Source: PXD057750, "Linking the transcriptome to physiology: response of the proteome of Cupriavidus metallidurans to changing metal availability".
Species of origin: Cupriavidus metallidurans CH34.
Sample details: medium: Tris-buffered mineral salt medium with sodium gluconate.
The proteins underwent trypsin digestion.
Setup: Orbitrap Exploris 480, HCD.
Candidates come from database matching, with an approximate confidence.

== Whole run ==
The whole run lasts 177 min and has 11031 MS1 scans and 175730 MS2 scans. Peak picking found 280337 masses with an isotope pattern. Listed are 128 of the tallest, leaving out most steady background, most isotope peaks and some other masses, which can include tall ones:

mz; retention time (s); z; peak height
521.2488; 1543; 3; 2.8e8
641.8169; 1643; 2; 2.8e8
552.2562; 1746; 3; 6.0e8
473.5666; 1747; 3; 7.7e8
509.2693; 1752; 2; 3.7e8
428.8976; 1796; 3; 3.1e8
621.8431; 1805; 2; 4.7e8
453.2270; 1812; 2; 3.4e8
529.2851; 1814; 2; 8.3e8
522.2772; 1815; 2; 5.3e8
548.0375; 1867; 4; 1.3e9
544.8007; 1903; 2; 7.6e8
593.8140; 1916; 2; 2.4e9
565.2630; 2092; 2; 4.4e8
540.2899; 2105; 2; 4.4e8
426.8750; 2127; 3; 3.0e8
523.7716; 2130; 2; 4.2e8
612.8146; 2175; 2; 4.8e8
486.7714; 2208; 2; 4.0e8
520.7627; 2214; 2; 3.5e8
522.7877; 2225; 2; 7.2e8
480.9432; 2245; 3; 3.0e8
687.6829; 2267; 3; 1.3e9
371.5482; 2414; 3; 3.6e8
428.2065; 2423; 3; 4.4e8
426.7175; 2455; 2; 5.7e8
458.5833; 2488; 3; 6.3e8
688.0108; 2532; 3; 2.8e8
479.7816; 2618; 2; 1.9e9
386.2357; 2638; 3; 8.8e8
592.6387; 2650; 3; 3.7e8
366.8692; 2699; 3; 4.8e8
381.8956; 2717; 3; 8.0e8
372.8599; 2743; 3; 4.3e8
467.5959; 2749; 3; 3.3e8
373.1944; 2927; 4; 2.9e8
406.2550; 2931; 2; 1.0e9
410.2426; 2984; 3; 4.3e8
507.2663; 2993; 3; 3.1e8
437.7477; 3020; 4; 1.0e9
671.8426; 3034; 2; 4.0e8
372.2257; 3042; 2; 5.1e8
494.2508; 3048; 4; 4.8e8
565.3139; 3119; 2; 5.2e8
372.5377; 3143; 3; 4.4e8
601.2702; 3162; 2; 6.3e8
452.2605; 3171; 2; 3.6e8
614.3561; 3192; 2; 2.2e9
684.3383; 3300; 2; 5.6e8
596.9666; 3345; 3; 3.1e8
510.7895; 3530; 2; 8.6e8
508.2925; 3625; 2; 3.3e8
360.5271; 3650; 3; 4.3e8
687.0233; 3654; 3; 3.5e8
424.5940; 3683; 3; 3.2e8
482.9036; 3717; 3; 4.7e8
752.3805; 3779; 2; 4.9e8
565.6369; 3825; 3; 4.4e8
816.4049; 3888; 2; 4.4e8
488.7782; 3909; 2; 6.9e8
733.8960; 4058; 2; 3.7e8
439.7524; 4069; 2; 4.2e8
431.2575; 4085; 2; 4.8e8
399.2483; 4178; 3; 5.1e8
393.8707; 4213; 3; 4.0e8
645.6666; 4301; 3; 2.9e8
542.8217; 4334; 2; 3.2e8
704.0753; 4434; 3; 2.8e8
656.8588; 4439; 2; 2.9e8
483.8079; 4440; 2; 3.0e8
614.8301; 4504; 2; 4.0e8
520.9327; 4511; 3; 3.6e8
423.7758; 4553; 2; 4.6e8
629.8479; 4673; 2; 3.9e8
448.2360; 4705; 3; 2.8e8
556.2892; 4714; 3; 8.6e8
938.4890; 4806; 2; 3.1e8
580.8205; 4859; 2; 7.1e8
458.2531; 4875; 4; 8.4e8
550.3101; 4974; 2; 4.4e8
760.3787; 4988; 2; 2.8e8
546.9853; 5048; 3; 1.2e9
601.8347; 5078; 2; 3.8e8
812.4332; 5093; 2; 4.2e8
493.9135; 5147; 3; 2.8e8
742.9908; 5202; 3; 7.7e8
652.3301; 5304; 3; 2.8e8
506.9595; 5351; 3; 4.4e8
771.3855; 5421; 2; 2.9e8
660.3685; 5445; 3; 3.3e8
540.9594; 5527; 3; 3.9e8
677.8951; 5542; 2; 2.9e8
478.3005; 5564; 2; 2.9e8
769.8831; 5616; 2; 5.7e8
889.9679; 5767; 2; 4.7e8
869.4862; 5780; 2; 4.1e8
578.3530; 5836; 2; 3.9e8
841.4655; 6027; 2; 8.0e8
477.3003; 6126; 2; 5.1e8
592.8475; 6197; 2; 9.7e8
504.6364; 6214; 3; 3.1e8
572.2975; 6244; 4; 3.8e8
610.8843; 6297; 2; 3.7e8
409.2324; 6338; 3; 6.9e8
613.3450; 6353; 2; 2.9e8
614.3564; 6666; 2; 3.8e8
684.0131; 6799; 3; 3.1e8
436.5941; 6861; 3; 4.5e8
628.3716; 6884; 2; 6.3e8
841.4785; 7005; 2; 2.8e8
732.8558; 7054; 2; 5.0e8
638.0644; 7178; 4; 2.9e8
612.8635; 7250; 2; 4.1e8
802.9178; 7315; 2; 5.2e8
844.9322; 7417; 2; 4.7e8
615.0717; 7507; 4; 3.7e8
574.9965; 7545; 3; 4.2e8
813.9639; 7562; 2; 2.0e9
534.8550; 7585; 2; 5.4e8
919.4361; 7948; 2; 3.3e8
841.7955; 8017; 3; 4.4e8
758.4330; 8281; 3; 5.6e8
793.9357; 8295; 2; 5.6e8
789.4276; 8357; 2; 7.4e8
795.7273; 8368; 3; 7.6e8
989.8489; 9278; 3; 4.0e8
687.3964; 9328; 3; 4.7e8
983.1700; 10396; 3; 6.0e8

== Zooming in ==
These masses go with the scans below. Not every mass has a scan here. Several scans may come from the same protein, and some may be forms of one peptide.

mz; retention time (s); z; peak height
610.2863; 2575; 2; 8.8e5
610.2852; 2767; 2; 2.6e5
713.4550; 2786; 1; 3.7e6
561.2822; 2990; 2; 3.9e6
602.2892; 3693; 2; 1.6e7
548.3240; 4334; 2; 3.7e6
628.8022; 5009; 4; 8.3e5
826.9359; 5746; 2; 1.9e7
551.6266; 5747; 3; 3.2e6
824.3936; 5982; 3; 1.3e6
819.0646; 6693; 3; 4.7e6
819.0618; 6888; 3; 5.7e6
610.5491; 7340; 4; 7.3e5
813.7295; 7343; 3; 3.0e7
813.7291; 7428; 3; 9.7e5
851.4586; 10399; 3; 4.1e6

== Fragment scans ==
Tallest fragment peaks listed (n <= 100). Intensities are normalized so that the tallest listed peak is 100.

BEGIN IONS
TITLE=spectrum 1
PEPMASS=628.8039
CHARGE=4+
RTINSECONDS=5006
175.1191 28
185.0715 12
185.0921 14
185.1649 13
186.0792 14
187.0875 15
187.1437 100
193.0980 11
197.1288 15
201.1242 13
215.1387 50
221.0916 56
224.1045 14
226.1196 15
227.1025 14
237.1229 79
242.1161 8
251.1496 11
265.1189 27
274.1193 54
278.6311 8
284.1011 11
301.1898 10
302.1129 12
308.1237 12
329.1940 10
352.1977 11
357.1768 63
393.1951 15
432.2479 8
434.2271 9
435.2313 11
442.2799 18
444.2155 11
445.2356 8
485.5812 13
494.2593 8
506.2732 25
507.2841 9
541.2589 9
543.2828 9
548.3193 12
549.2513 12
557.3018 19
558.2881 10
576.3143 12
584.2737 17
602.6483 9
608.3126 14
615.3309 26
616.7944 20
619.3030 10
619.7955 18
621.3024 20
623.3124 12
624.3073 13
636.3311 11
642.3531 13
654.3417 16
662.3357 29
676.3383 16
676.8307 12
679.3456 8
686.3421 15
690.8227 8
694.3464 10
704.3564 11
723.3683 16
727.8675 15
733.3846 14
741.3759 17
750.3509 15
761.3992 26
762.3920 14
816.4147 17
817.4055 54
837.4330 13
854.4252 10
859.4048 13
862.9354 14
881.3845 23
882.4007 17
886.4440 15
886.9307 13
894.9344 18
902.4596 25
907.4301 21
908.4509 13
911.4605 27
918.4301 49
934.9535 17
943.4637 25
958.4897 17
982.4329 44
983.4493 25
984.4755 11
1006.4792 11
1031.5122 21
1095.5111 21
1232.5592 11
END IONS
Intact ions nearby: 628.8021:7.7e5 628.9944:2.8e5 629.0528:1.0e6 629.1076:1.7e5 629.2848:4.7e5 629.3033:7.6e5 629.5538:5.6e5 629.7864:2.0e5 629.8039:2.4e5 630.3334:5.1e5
Explained peaks: no assignments
Proposed sequence: unidentified

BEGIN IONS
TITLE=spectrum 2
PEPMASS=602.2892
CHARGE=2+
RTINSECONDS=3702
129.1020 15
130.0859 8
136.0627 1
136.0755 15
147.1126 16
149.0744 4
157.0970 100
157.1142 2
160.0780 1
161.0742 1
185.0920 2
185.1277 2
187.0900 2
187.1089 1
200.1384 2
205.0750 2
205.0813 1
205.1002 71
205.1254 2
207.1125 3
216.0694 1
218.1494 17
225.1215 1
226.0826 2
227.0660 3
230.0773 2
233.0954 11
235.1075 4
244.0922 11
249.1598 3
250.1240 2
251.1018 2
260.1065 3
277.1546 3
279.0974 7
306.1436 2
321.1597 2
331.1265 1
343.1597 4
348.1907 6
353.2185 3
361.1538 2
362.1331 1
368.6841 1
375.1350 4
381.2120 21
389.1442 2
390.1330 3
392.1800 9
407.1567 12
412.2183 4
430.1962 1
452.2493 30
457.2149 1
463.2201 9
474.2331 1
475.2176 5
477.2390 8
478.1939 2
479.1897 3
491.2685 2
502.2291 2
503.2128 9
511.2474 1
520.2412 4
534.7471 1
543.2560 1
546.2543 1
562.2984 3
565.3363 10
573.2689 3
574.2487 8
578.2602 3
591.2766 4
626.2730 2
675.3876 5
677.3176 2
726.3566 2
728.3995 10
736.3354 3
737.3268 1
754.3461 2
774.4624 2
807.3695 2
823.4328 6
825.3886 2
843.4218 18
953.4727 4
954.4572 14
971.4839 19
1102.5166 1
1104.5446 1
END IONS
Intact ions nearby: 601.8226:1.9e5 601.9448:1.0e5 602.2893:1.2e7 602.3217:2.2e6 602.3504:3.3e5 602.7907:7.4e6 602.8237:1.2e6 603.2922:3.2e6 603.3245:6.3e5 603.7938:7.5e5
Explained peaks: a2 = 205.1002 | y4 = 452.2493 | y3 = 381.2120 | y8 = 971.4839 | y7 = 843.4218 | y2 = 218.1494 | y1 = 147.1126 | imm(Y) = 136.0755 | y1-H2O = 129.1020 | y8-NH3 = 954.4572 | internal QDY = 407.1567 | internal QD = 244.0922 | b2 = 233.0954 | y6 = 728.3995 | y5 = 565.3363 | internal DYI = 392.1800 | internal DYIA = 463.2201 | y8-H2O²⁺ = 477.2390 | y1-NH3 = 130.0859 | internal DY = 279.0974 | internal YIA = 348.1907 | internal AY = 235.1075 | y8-H2O = 953.4727 | internal QDYI = 520.2412 | internal MQD = 375.1350 | internal MQ = 260.1065 | internal YI-CO = 249.1598 | internal YI = 277.1546 | internal AY-CO = 207.1125 | internal AYA = 306.1436 | y2-H2O = 200.1384 | b3 = 361.1538 | internal IA = 185.1277 | internal DY-CO = 251.1018 | y9 = 1102.5166 | y9-NH3²⁺ = 543.2560
Proposed sequence: TMQDYIAYAK - secure
Protein: Extra-cytoplasmic Solute Receptor (bug, Q1LMA5)

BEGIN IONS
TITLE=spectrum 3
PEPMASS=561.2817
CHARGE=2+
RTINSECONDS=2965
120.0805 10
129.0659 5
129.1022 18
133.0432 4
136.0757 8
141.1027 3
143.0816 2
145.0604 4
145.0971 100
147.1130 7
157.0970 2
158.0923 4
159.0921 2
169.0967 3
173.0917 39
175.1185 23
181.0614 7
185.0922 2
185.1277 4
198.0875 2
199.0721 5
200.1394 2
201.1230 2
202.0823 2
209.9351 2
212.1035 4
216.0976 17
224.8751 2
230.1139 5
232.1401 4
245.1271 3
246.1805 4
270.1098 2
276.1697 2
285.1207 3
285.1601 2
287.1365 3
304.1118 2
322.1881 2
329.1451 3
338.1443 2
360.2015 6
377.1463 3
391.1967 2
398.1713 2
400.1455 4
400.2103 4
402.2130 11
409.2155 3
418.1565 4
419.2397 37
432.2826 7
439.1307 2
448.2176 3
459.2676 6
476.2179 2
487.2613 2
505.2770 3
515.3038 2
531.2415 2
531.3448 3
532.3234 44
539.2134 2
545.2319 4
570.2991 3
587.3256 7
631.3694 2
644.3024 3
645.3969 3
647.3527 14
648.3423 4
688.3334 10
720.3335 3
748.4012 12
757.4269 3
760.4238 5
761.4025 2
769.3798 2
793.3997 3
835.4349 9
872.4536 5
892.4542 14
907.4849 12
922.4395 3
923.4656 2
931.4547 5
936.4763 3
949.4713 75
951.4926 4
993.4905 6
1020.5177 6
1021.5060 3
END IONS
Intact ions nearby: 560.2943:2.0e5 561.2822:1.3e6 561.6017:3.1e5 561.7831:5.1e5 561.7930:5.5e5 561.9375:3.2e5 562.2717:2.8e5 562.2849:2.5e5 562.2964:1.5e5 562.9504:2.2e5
Explained peaks: a2 = 145.0971 | y9 = 949.4713 | y4 = 532.3234 | b2 = 173.0917 | y3 = 419.2397 | y1 = 175.1185 | y5 = 647.3527 | y8 = 892.4542 | y6 = 748.4012 | y3-NH3 = 402.2130 | imm(F) = 120.0805 | y7 = 835.4349 | y10 = 1020.5177 | b3 = 230.1139 | internal AG = 129.0659 | y9-H2O = 931.4547 | y1-NH3 = 158.0923 | b3-H2O = 212.1035 | internal GS = 145.0604 | b4 = 287.1365 | internal PF = 245.1271 | y7-H2O²⁺ = 409.2155 | internal GGS = 202.0823 | internal STD = 304.1118 | y2 = 322.1881 | y4-NH3 = 515.3038
Proposed sequence: TAGGSTDIPFR - secure
Protein: Extra-cytoplasmic Solute Receptor (bug, Q1LMA5)

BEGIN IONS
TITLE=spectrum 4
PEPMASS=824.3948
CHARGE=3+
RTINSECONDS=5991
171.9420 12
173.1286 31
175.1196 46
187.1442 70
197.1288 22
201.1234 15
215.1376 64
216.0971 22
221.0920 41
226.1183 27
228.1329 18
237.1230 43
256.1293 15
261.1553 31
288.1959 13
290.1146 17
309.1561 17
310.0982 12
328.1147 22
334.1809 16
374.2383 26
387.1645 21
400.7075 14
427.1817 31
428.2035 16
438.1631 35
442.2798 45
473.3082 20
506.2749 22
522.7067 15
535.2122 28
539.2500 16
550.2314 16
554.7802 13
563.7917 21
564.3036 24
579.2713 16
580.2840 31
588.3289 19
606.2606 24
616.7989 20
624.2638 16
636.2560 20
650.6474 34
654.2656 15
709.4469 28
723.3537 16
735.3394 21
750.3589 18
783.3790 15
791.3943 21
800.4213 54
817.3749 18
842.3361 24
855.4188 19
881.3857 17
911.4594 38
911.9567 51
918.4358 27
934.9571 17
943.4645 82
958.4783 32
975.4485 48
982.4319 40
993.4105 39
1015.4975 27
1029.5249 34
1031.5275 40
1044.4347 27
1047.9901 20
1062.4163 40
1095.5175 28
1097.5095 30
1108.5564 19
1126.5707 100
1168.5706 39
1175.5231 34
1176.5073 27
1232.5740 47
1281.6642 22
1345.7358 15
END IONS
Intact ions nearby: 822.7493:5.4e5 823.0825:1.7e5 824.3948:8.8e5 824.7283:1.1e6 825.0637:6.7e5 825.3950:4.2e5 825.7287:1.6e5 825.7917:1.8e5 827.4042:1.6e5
Explained peaks: y17-CH4SO²⁺ = 943.4645 | a2 = 187.1442 | b2 = 215.1376 | y17²⁺ = 975.4485 | y10 = 1232.5740 | y1 = 175.1196 | y4-CH4SO = 442.2798 | y8 = 982.4319 | y10-CH4SO = 1168.5706 | y9 = 1095.5175 | y16-NH3²⁺ = 918.4358 | y11-CH4SO = 1281.6642 | b2-H2O = 197.1288 | y4 = 506.2749 | y10²⁺ = 616.7989 | y6 = 750.3589 | y7 = 881.3857 | y9-H2O²⁺ = 539.2500 | internal PGT = 256.1293
Proposed sequence: LTYGSPGTM(+15.99)TTLHLTMEDLAM(+15.99)R - probable; else LTYGSPGTM(+15.99)TTLHLTM(+15.99)EDLAMR - outside chance
Protein: Extra-cytoplasmic Solute Receptor (bug, Q1LMA5)

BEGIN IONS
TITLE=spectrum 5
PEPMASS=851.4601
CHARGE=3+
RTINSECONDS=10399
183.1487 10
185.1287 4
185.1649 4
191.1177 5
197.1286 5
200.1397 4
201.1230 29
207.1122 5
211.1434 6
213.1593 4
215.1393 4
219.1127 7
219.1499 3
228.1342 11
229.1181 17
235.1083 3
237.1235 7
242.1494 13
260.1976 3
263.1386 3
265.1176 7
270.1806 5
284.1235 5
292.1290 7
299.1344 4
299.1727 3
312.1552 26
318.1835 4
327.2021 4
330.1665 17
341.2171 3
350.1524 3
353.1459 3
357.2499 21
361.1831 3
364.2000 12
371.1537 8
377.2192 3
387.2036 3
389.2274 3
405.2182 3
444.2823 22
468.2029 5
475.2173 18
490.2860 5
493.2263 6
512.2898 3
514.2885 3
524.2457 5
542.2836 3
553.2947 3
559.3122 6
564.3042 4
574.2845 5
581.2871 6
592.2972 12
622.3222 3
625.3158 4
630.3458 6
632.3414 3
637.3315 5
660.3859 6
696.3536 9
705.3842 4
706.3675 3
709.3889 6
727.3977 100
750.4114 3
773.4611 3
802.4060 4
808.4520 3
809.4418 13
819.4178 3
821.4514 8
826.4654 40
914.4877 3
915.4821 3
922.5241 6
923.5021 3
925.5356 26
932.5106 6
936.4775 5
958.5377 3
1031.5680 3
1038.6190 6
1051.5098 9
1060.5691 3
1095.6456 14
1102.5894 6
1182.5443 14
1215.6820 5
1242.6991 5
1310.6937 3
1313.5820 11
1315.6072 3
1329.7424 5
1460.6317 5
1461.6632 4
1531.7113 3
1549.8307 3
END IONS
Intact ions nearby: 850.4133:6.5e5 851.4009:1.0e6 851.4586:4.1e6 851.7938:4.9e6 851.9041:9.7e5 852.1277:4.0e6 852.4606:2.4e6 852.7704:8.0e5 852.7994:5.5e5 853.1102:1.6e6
Explained peaks: y7 = 727.3977 | y8 = 826.4654 | a2 = 201.1230 | b3-H2O = 312.1552 | y9 = 925.5356 | y4 = 444.2823 | y3 = 357.2499 | b4-H2O = 475.2173 | b2 = 229.1181 | b3 = 330.1665 | y11 = 1095.6456 | internal LAG = 242.1494 | y8-NH3 = 809.4418 | y7²⁺ = 364.2000 | b5 = 592.2972 | internal IN = 228.1342 | internal PI-CO = 183.1487 | internal PADS = 371.1537 | internal TY = 265.1176 | internal AGY = 292.1290 | internal TY-CO = 237.1235 | b8 = 932.5106 | b4 = 493.2263 | y5 = 559.3122 | y6 = 630.3458 | y7-H2O = 709.3889 | internal PI = 211.1434 | y10 = 1038.6190 | b5-H2O = 574.2845 | y13 = 1329.7424 | internal SF-CO = 207.1122 | internal VP = 197.1286 | internal PAD = 284.1235 | internal GLV = 270.1806 | y12 = 1242.6991 | internal VI = 213.1593 | internal FGL = 318.1835 | internal LA = 185.1287 | b7-NH3 = 802.4060 | internal VI-CO = 185.1649 | a5 = 564.3042 | internal LT = 215.1393 | internal IN-CO = 200.1397 | internal VIN = 327.2021 | b6 = 705.3842 | internal SF = 235.1083 | y5-NH3 = 542.2836 | internal NLA = 299.1727 | b10 = 1060.5691 | internal INL = 341.2171 | b7 = 819.4178 | b8-NH3 = 915.4821 | y15 = 1549.8307 | internal YV = 263.1386 | y8-H2O = 808.4520 | y2 = 260.1976
Proposed sequence: DLTYVINLAGYSFGLVVPADSPIK - secure
Protein: Extra-cytoplasmic Solute Receptor (bug, Q1LMA5)

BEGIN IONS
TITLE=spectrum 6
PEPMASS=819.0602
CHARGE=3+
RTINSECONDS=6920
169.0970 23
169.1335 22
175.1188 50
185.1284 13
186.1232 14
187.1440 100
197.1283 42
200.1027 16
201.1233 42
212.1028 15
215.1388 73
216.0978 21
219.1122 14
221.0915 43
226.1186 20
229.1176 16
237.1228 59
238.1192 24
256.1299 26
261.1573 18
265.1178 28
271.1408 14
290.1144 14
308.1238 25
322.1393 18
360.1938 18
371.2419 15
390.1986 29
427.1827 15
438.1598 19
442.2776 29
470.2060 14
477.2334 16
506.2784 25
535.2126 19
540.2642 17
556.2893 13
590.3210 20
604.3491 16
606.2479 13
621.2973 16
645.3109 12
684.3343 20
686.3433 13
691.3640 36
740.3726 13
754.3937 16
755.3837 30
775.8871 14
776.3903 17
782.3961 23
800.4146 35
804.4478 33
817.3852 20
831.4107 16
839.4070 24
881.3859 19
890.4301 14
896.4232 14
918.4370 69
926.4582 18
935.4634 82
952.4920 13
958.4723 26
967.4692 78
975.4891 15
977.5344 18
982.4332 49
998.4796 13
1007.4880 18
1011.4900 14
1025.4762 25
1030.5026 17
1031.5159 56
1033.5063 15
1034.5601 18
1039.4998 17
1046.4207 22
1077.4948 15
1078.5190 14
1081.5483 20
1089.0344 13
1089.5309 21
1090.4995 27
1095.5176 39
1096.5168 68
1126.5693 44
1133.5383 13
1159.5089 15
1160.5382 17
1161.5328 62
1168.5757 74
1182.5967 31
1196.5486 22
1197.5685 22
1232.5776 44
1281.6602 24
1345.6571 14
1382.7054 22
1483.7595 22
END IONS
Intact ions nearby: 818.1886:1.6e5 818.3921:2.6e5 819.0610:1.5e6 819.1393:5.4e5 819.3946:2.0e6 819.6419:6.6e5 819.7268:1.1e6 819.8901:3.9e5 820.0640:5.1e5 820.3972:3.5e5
Compared with scan 4, this peptide measures about 16.00 Da lighter. Shared peaks include that scan's b2, y1, y4, y7, y8, y9 and y10.
Explained peaks: a2 = 187.1440 | y17-CH4SO²⁺ = 935.4634 | y17²⁺ = 967.4692 | y10-CH4SO = 1168.5757 | b2 = 215.1388 | y8-CH4SO = 918.4370 | y9-CH4SO = 1031.5159 | y1 = 175.1188 | y8 = 982.4332 | y10 = 1232.5776 | b2-H2O = 197.1283 | y9 = 1095.5176 | y4-CH4SO = 442.2776 | internal PGT = 256.1299 | y4 = 506.2784 | internal YGS = 308.1238 | y11-CH4SO = 1281.6602 | internal PGT-H2O = 238.1192 | y13-CH4SO = 1483.7595 | y12-CH4SO = 1382.7054 | y7-CH4SO = 817.3852 | y7 = 881.3859 | y19-CH4SO²⁺ = 1007.4880 | internal TYG = 322.1393 | b3-H2O = 360.1938 | y19²⁺ = 1039.4998 | y5 = 621.2973 | y9-H2O = 1077.4948 | internal GTM = 290.1144 | y11 = 1345.6571 | y15²⁺ = 890.4301 | y6-CH4SO = 686.3433
Proposed sequence: LTYGSPGTMTTLHLTMEDLAM(+15.99)R - secure
Protein: Extra-cytoplasmic Solute Receptor (bug, Q1LMA5)

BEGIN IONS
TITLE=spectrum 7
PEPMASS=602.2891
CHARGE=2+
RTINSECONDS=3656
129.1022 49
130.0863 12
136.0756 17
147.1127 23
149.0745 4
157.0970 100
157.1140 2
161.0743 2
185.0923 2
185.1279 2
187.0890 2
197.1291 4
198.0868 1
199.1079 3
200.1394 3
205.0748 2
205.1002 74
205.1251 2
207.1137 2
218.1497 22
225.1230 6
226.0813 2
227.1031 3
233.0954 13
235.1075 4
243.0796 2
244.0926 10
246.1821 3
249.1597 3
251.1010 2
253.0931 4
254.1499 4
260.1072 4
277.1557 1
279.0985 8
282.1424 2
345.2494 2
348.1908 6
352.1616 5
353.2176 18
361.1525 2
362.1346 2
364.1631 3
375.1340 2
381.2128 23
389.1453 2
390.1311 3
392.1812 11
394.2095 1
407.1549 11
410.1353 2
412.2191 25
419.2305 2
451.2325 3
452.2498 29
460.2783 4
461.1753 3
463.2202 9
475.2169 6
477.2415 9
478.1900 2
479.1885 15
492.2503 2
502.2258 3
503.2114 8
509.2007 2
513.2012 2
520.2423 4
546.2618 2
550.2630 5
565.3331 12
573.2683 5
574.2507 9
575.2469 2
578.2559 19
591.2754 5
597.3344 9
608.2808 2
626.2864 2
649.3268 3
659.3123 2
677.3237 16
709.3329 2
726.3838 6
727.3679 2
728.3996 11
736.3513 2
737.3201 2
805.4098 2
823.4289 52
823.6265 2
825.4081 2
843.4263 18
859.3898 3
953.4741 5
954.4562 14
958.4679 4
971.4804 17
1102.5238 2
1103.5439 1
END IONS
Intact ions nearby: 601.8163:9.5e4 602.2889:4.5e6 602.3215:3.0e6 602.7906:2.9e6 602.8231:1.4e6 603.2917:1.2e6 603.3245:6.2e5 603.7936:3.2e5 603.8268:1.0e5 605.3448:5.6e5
The same precursor as scan 2. Recurring here: that scan's y2, y3, y4, y5, y6, y7, y8 and y9.
Explained peaks: a2 = 205.1002 | y1-H2O = 129.1022 | y4 = 452.2498 | y1 = 147.1127 | y3 = 381.2128 | y2 = 218.1497 | y7 = 843.4263 | y8 = 971.4804 | imm(Y) = 136.0756 | y8-NH3 = 954.4562 | b2 = 233.0954 | y1-NH3 = 130.0863 | y5 = 565.3331 | y6 = 728.3996 | internal QDY = 407.1549 | internal DYI = 392.1812 | y8-H2O²⁺ = 477.2415 | internal DYIA = 463.2202 | internal YIA = 348.1908 | y8-H2O = 953.4741 | internal QDYI = 520.2423 | y2-H2O = 200.1394 | internal MQD = 375.1340 | y9 = 1102.5238 | y7-H2O = 825.4081 | b3 = 361.1525 | internal IAYA = 419.2305
Proposed sequence: TMQDYIAYAK - secure
Protein: Extra-cytoplasmic Solute Receptor (bug, Q1LMA5)

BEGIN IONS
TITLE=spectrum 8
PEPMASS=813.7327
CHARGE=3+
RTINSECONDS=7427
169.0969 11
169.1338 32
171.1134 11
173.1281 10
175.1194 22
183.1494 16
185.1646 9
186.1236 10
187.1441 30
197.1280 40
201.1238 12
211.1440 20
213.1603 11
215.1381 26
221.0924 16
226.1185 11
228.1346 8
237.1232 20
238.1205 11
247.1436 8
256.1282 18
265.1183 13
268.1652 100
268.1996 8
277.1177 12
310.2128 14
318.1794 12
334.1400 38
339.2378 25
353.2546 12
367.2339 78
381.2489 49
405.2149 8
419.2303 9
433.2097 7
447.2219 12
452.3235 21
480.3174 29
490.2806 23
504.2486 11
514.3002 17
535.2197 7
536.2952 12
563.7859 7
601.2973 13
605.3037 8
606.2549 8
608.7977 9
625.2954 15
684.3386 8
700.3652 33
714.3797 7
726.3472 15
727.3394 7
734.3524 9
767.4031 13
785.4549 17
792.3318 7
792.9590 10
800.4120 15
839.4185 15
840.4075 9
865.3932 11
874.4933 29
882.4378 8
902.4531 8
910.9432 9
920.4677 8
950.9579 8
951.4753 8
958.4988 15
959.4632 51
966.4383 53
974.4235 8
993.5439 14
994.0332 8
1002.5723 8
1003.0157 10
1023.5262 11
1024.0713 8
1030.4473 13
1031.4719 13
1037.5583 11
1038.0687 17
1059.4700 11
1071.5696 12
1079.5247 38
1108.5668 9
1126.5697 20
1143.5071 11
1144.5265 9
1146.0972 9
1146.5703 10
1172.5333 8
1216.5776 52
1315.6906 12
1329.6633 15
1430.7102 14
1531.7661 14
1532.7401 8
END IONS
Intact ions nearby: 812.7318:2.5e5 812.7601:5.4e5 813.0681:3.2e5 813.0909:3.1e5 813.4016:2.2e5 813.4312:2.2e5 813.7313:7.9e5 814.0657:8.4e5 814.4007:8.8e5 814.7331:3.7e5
Relative to scan 6, the neutral mass is about 15.98 Da lighter. The peaks in common include that scan's b2 and y1. Moved by the same mass: scan 6's y5 to 605.3037, y7 to 865.3932, y8 to 966.4383, y9 to 1079.5247, y10 to 1216.5776.
Explained peaks: y8 = 966.4383 | y10 = 1216.5776 | y17²⁺ = 959.4632 | b2-H2O = 197.1280 | y9 = 1079.5247 | a2 = 187.1441 | b2 = 215.1381 | y4 = 490.2806 | y1 = 175.1194 | internal PGT = 256.1282 | y11 = 1329.6633 | y13 = 1531.7661 | y12 = 1430.7102 | b6-H2O = 601.2973 | y19²⁺ = 1031.4719 | y7 = 865.3932 | b5-H2O = 504.2486 | internal PGT-H2O = 238.1205 | y16²⁺ = 910.9432 | y6 = 734.3524 | y10²⁺ = 608.7977 | y17-NH3²⁺ = 950.9579 | y15²⁺ = 882.4378 | y5 = 605.3037
Proposed sequence: LTYGSPGTMTTLHLTMEDLAMR - secure
Protein: Extra-cytoplasmic Solute Receptor (bug, Q1LMA5)

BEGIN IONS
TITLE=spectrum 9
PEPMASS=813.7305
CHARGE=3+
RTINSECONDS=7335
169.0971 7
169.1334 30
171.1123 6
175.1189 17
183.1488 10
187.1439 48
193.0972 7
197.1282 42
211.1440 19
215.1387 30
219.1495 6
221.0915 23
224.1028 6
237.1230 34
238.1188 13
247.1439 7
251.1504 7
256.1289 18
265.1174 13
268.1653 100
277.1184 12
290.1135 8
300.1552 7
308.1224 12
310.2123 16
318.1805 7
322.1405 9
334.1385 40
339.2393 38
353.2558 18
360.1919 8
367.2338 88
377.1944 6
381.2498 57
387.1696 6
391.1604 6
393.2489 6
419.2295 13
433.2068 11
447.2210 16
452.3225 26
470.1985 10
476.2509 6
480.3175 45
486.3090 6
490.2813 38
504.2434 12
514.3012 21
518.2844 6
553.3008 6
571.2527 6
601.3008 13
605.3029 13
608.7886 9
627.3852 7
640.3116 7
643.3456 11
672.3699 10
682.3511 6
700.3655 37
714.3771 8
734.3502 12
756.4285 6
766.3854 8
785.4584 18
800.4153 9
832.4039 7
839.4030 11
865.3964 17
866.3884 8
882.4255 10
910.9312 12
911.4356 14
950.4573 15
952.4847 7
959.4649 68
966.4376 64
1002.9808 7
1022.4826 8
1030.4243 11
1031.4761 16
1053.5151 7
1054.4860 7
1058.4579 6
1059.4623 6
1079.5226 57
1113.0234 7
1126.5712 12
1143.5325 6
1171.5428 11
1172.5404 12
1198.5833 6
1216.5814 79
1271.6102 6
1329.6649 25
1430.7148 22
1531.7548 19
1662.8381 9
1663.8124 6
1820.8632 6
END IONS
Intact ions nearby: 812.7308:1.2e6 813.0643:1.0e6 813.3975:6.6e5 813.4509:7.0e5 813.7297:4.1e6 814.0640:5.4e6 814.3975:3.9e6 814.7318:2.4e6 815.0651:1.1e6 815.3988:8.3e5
Same precursor as scan 8, but 2 min earlier. Shared peaks include scan 8's y10, y10²⁺, y11, y12, y13, y15²⁺, y16²⁺ and y17²⁺.
Explained peaks: y10 = 1216.5814 | y17²⁺ = 959.4649 | y8 = 966.4376 | y9 = 1079.5226 | a2 = 187.1439 | b2-H2O = 197.1282 | y4 = 490.2813 | b2 = 215.1387 | y11 = 1329.6649 | y12 = 1430.7148 | y13 = 1531.7548 | internal PGT = 256.1289 | y1 = 175.1189 | y7 = 865.3964 | y17-H2O²⁺ = 950.4573 | y16²⁺ iso1 = 911.4356 | internal PGT-H2O = 238.1188 | b6-H2O = 601.3008 | y5 = 605.3029 | internal YGS = 308.1224 | y6 = 734.3502 | b5-H2O = 504.2434 | y16²⁺ = 910.9312 | y15²⁺ = 882.4255 | y10²⁺ = 608.7886 | internal TYG = 322.1405 | b3-H2O = 360.1919 | y13²⁺ = 766.3854 | y19-H2O²⁺ = 1022.4826 | internal YGS-H2O = 290.1135 | internal DLA = 300.1552 | y18²⁺ = 1002.9808 | y20²⁺ = 1113.0234 | y16 = 1820.8632 | y3 = 377.1944 | internal PGTM = 387.1696 | y10-H2O = 1198.5833
Proposed sequence: LTYGSPGTMTTLHLTMEDLAMR - secure
Protein: Extra-cytoplasmic Solute Receptor (bug, Q1LMA5)

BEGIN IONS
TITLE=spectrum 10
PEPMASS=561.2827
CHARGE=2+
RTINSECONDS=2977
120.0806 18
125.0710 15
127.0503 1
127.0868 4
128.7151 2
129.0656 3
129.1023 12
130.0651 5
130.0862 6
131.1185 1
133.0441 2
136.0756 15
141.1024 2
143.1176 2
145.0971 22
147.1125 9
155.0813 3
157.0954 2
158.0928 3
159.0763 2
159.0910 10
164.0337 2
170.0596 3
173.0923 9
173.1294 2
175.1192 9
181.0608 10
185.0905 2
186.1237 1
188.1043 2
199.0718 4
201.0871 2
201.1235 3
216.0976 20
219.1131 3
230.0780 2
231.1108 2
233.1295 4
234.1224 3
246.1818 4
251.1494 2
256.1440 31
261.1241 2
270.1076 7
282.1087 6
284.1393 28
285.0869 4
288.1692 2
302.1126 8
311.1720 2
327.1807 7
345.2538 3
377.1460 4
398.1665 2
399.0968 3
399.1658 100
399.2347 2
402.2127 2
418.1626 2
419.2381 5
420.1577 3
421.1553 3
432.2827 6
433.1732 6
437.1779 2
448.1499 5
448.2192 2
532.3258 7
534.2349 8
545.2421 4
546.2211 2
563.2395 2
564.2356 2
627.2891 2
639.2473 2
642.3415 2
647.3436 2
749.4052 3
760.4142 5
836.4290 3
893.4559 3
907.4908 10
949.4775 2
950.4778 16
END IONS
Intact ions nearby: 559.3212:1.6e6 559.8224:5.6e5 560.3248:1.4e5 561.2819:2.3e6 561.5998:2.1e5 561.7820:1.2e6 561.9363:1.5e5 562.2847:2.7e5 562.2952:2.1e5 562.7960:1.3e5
Same precursor as scan 3 and at about the same time. Recurring here: that scan's b2, y1, y3, y4, y5 and y9.
Explained peaks: a2 = 145.0971 | imm(F) = 120.0806 | y1 = 175.1192 | b2 = 173.0923 | y4 = 532.3258 | y3 = 419.2381 | b2-H2O = 155.0813 | y1-NH3 = 158.0928 | y3-NH3 = 402.2127 | y9 = 949.4775 | y5 = 647.3436
Proposed sequence: TAGGSTDIPFR - favoured
Protein: Extra-cytoplasmic Solute Receptor (bug, Q1LMA5), if the peptide is right

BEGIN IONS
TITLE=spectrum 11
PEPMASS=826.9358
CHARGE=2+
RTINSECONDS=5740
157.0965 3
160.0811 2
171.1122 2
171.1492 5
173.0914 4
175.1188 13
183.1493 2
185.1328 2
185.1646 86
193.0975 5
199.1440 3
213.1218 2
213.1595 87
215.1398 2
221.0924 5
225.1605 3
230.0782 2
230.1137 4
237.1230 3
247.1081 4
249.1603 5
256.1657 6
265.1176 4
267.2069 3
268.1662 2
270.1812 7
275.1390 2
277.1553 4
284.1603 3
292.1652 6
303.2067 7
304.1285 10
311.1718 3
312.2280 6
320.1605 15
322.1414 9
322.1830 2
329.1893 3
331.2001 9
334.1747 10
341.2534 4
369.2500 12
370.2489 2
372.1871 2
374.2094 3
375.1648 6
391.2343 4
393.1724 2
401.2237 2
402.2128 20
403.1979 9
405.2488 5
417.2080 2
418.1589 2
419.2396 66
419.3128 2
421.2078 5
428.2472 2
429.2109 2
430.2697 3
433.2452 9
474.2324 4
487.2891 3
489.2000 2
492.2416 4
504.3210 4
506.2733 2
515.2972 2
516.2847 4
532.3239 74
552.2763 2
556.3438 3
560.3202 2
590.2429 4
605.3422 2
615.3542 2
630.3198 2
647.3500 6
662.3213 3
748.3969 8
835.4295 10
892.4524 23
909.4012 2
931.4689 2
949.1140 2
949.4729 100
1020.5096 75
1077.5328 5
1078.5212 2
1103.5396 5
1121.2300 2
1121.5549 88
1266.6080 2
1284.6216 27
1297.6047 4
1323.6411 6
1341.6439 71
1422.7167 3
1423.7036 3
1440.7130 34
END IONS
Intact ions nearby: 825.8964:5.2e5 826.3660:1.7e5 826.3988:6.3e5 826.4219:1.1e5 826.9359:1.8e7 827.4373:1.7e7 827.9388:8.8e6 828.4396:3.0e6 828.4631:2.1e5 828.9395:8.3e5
Against scan 3, the neutral mass is about 531.31 Da heavier. Recurring here: scan 3's y3, y4, y5, y6, y7, y8, y9 and y10.
Explained peaks: y9 = 949.4729 | b12 = 1121.5549 | b2 = 213.1595 | a2 = 185.1646 | y10 = 1020.5096 | y4 = 532.3239 | y13 = 1341.6439 | y3 = 419.2396 | y14 = 1440.7130 | y12 = 1284.6216 | y8 = 892.4524 | y3-NH3 = 402.2128 | internal VGY = 320.1605 | y1 = 175.1188 | b4 = 369.2500 | internal GYT-H2O = 304.1285 | y7 = 835.4295 | internal GYT = 322.1414 | y6 = 748.3969 | internal VVG = 256.1657 | y13-H2O = 1323.6411 | b3 = 312.2280 | y5 = 647.3500 | internal GY = 221.0924 | internal GY-CO = 193.0975 | internal VGYT = 421.2078 | b12-H2O = 1103.5396 | internal VV-CO = 171.1492 | internal YT = 265.1176 | internal TAG = 230.1137 | internal YT-H2O = 247.1081 | internal TA = 173.0914 | a4 = 341.2534 | internal YT-CO = 237.1230 | internal VV = 199.1440 | y13-H2O²⁺ = 662.3213 | internal VG = 157.0965 | y9-H2O = 931.4689 | y12-H2O = 1266.6080 | y4-NH3 = 515.2972 | y5-NH3 = 630.3198 | y11-H2O²⁺ = 552.2763 | b6-H2O = 615.3542
Proposed sequence: LVVGYTAGGSTDIPFR - secure
Protein: Extra-cytoplasmic Solute Receptor (bug, Q1LMA5)

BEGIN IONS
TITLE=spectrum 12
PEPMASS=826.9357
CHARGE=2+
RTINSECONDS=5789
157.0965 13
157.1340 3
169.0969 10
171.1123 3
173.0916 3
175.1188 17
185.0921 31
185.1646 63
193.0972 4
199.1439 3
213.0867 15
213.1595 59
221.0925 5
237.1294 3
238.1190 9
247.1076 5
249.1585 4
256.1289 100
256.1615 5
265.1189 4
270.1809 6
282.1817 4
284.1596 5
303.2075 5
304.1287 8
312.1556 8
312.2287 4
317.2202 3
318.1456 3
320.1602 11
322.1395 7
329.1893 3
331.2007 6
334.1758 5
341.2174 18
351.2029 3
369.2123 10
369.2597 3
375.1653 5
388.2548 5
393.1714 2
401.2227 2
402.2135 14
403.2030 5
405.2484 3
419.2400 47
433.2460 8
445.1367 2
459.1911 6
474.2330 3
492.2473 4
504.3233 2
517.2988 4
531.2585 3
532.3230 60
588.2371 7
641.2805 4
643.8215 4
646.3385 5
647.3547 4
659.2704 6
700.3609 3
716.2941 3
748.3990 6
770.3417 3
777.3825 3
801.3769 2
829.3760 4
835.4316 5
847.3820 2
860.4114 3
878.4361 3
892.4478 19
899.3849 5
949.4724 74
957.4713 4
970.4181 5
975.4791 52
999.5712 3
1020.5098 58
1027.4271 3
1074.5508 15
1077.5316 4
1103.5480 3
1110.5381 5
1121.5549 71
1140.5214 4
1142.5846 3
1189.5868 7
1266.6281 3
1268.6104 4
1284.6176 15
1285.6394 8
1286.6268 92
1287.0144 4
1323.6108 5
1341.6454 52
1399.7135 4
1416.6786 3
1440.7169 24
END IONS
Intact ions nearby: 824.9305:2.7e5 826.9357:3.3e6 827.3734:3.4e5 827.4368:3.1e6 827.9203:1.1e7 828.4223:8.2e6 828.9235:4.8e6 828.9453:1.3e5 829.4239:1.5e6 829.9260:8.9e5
The same precursor as scan 11. Shared peaks include scan 11's y6, y7, y8, y9, y10, y12, y13 and y14.
Explained peaks: y9 = 949.4724 | b12 = 1121.5549 | a2 = 185.1646 | b2 = 213.1595 | y10 = 1020.5098 | y13 = 1341.6454 | y3 = 419.2400 | y14 = 1440.7169 | y8 = 892.4478 | y1 = 175.1188 | y12 = 1284.6176 | y3-NH3 = 402.2135 | internal VG = 157.0965 | internal VGY = 320.1602 | internal GYT-H2O = 304.1287 | internal GYT = 322.1395 | y6 = 748.3990 | y7 = 835.4316 | internal GY = 221.0925 | internal YT-H2O = 247.1076 | b3 = 312.2287 | internal GY-CO = 193.0972 | y5 = 647.3547 | internal YT = 265.1189 | b12-H2O = 1103.5480 | internal VV = 199.1439 | internal TA = 173.0916
Proposed sequence: LVVGYTAGGSTDIPFR - secure
Protein: Extra-cytoplasmic Solute Receptor (bug, Q1LMA5)
Looks chimeric with: SPALPDVPTMEEAGLK/2 at m/z 827.92, with b2 = 185.0921 | b3 = 256.1289 | y3 = 317.2202 | b4 = 369.2123 | y4 = 388.2548 | y5 = 517.2988 | y6 = 646.3385 | y7 = 777.3825 | y9 = 975.4791 | y10 = 1074.5508 | y12 = 1286.6268 | y13 = 1399.7135

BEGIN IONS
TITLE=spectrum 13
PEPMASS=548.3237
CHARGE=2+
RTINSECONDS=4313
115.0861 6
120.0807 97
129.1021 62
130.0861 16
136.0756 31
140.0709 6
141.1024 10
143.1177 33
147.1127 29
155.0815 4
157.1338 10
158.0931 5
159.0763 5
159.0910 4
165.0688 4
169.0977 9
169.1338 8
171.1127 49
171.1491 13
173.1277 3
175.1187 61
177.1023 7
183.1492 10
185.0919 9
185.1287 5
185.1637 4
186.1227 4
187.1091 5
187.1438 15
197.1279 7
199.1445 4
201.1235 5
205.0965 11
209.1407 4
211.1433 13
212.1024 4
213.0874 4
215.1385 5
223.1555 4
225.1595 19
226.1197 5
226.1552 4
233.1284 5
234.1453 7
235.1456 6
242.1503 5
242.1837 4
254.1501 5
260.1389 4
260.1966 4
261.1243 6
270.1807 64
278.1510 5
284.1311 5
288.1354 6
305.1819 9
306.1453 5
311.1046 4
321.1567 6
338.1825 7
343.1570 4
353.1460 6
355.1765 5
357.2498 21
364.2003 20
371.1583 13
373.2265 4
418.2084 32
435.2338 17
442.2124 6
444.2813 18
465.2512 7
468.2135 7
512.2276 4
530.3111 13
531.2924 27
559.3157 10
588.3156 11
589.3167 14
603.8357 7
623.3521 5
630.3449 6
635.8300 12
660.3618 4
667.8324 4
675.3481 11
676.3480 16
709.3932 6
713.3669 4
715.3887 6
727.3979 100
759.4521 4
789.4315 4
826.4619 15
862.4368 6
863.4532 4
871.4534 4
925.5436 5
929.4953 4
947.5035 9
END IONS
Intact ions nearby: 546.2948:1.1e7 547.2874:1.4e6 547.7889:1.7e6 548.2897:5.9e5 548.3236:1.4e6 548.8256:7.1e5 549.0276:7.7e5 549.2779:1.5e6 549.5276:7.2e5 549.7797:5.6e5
Against scan 5, the neutral mass is about 1456.73 Da lighter. Recurring here: scan 5's y2, y3, y4, y6, y7, y7²⁺ and y8.
Explained peaks: y7 = 727.3979 | b3 = 270.1807 | y1-H2O = 129.1021 | b2 = 171.1127 | a2 = 143.1177 | y1 = 147.1127 | y3 = 357.2498 | y7²⁺ = 364.2003 | y4 = 444.2813 | y1-NH3 = 130.0861 | y8 = 826.4619 | internal PADS = 371.1583 | y6 = 630.3449 | y7-H2O = 709.3932 | y2 = 260.1966 | a3 = 242.1837
Proposed sequence: GLVVPADSPIK - secure
Protein: Extra-cytoplasmic Solute Receptor (bug, Q1LMA5)

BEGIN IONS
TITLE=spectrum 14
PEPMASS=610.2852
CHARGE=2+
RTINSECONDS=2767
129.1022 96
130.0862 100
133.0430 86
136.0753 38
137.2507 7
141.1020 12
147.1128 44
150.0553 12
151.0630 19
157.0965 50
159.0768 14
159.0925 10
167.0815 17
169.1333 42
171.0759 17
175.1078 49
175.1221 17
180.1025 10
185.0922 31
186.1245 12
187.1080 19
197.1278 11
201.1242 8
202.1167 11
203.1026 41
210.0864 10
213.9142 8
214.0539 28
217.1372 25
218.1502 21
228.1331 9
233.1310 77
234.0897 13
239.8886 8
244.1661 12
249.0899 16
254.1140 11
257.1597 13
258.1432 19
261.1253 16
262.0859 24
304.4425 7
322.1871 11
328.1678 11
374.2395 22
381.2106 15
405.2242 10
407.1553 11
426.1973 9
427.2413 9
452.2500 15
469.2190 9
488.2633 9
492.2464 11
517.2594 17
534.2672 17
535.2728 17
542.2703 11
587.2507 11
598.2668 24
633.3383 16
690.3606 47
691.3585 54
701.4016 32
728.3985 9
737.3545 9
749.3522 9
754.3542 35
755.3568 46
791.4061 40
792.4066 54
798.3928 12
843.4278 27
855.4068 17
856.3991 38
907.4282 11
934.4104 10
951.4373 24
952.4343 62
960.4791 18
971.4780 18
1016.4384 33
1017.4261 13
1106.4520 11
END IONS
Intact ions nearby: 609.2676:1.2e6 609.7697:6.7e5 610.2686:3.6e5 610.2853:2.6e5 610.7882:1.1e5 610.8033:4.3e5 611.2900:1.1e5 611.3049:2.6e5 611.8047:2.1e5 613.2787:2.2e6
Against scan 2, the neutral mass is about 15.99 Da heavier. The peaks in common include scan 2's y1, y2, y3, y4, y6, y7 and y8. Shifted by that mass: that scan's b2 to 249.0899.
Explained peaks: y1-NH3 = 130.0862 | y1-H2O = 129.1022 | y1 = 147.1128 | imm(Y) = 136.0753 | b2-CH4SO = 185.0922 | y7 = 843.4278 | y2 = 218.1502 | y8 = 971.4780 | b2 = 249.0899 | y4 = 452.2500 | y3 = 381.2106 | y6 = 728.3985 | y2-NH3 = 201.1242
Proposed sequence: TM(+15.99)QDYIAYAK - secure
Protein: Extra-cytoplasmic Solute Receptor (bug, Q1LMA5)
Looks chimeric with: TTC(+57.02)TGVEM(+15.99)FR/2 at m/z 609.27, with b2 = 203.1026 | y2 = 322.1871 | y3 = 469.2190 | y4 = 598.2668 | y6 = 754.3542 | y7 = 855.4068

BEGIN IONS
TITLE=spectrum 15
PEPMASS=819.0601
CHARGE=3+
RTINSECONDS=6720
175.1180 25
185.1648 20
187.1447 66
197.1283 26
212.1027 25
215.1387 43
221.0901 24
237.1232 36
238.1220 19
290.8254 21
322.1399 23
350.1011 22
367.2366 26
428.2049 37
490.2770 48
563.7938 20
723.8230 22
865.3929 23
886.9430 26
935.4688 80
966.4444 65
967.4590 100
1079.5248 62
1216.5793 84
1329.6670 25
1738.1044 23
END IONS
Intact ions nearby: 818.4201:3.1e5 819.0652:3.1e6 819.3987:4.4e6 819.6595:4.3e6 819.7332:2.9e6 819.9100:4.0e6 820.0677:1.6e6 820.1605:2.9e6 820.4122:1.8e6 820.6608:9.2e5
The same precursor as scan 6, but 3 min earlier. A modification may sit on another residue here, which would move the fragments between the two sites. Shared peaks include that scan's b2, y1 and y17²⁺.
Explained peaks: y17²⁺ = 967.4590 | y10 = 1216.5793 | y17-CH4SO²⁺ = 935.4688 | a2 = 187.1447 | y8 = 966.4444 | y9 = 1079.5248 | y4 = 490.2770 | b2 = 215.1387 | b2-H2O = 197.1283 | y11 = 1329.6670 | y1 = 175.1180 | internal YG = 221.0901 | y7 = 865.3929 | internal TYG = 322.1399
Proposed sequence: LTYGSPGTM(+15.99)TTLHLTMEDLAMR - probable
Protein: Extra-cytoplasmic Solute Receptor (bug, Q1LMA5)

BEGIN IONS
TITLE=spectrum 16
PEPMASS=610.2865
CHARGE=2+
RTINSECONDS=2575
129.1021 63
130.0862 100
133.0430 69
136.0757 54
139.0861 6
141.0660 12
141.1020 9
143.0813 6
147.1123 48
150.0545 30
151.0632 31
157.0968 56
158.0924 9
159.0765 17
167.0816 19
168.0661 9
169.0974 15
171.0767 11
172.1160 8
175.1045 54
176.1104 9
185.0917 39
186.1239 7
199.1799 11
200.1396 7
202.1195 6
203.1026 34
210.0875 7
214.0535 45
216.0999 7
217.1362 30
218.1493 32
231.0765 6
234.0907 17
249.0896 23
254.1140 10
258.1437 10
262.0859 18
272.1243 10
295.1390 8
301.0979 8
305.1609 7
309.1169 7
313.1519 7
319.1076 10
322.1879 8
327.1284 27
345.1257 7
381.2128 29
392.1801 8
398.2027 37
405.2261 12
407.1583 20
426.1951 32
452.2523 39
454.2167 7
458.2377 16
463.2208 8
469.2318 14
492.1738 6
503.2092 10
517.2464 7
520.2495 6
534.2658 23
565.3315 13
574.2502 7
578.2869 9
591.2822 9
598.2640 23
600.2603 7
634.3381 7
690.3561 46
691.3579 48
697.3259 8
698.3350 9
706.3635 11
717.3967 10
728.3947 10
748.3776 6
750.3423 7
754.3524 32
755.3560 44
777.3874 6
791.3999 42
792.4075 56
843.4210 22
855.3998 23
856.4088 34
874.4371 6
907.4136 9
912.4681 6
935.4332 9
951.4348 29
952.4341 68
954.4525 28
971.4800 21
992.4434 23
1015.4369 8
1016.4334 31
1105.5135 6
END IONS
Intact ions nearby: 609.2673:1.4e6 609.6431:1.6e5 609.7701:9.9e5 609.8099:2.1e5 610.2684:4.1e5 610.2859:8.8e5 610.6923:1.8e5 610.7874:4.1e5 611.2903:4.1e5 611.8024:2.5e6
Same precursor as scan 14, but 3 min earlier. Shared peaks include that scan's b2, y1, y2, y3, y4, y6, y7 and y8.
Explained peaks: y1-NH3 = 130.0862 | y1-H2O = 129.1021 | imm(Y) = 136.0757 | y1 = 147.1123 | b2-CH4SO = 185.0917 | y4 = 452.2523 | y2 = 218.1493 | y3 = 381.2128 | y8-NH3 = 954.4525 | b2 = 249.0896 | y7 = 843.4210 | y8 = 971.4800 | y5 = 565.3315 | y6 = 728.3947 | parent-CH4SO²⁺ = 578.2869 | internal DYIA = 463.2208 | internal DYI = 392.1801 | b3-CH4SO = 313.1519 | y2-H2O = 200.1396 | b2-H2O = 231.0765 | b4 = 492.1738
Proposed sequence: TM(+15.99)QDYIAYAK - secure
Protein: Extra-cytoplasmic Solute Receptor (bug, Q1LMA5)
Looks chimeric with: TTC(+57.02)TGVEM(+15.99)FR/2 at m/z 609.27, with b2 = 203.1026 | y2 = 322.1879 | y4 = 598.2640 | y6 = 754.3524 | y7 = 855.3998 | y8 = 1015.4369

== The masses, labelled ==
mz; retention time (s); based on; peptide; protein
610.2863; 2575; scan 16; TM(+15.99)QDYIAYAK; bug
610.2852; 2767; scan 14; TM(+15.99)QDYIAYAK; bug
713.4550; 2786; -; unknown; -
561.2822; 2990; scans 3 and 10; TAGGSTDIPFR; bug
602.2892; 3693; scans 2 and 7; TMQDYIAYAK; bug
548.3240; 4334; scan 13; GLVVPADSPIK; bug
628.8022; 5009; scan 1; unknown; -
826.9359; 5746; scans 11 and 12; LVVGYTAGGSTDIPFR; bug
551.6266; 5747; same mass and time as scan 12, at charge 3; LVVGYTAGGSTDIPFR; bug
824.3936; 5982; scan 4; LTYGSPGTM(+15.99)TTLHLTMEDLAM(+15.99)R (site uncertain); bug
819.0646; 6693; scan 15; LTYGSPGTM(+15.99)TTLHLTMEDLAMR; bug
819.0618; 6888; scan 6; LTYGSPGTMTTLHLTMEDLAM(+15.99)R; bug
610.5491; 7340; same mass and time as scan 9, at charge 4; LTYGSPGTMTTLHLTMEDLAMR; bug
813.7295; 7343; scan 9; LTYGSPGTMTTLHLTMEDLAMR; bug
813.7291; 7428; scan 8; LTYGSPGTMTTLHLTMEDLAMR; bug
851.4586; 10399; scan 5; DLTYVINLAGYSFGLVVPADSPIK; bug

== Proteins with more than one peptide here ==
- Scans 2, 3, 4, 5, 6, 7, 8, 9, 11, 12, 13, 14, 15 and 16: 6 peptides of Extra-cytoplasmic Solute Receptor (bug, Q1LMA5). These scans cover residues 40-55, 119-152 and 158-179 of its 327 residues. Scan 10 may belong here too.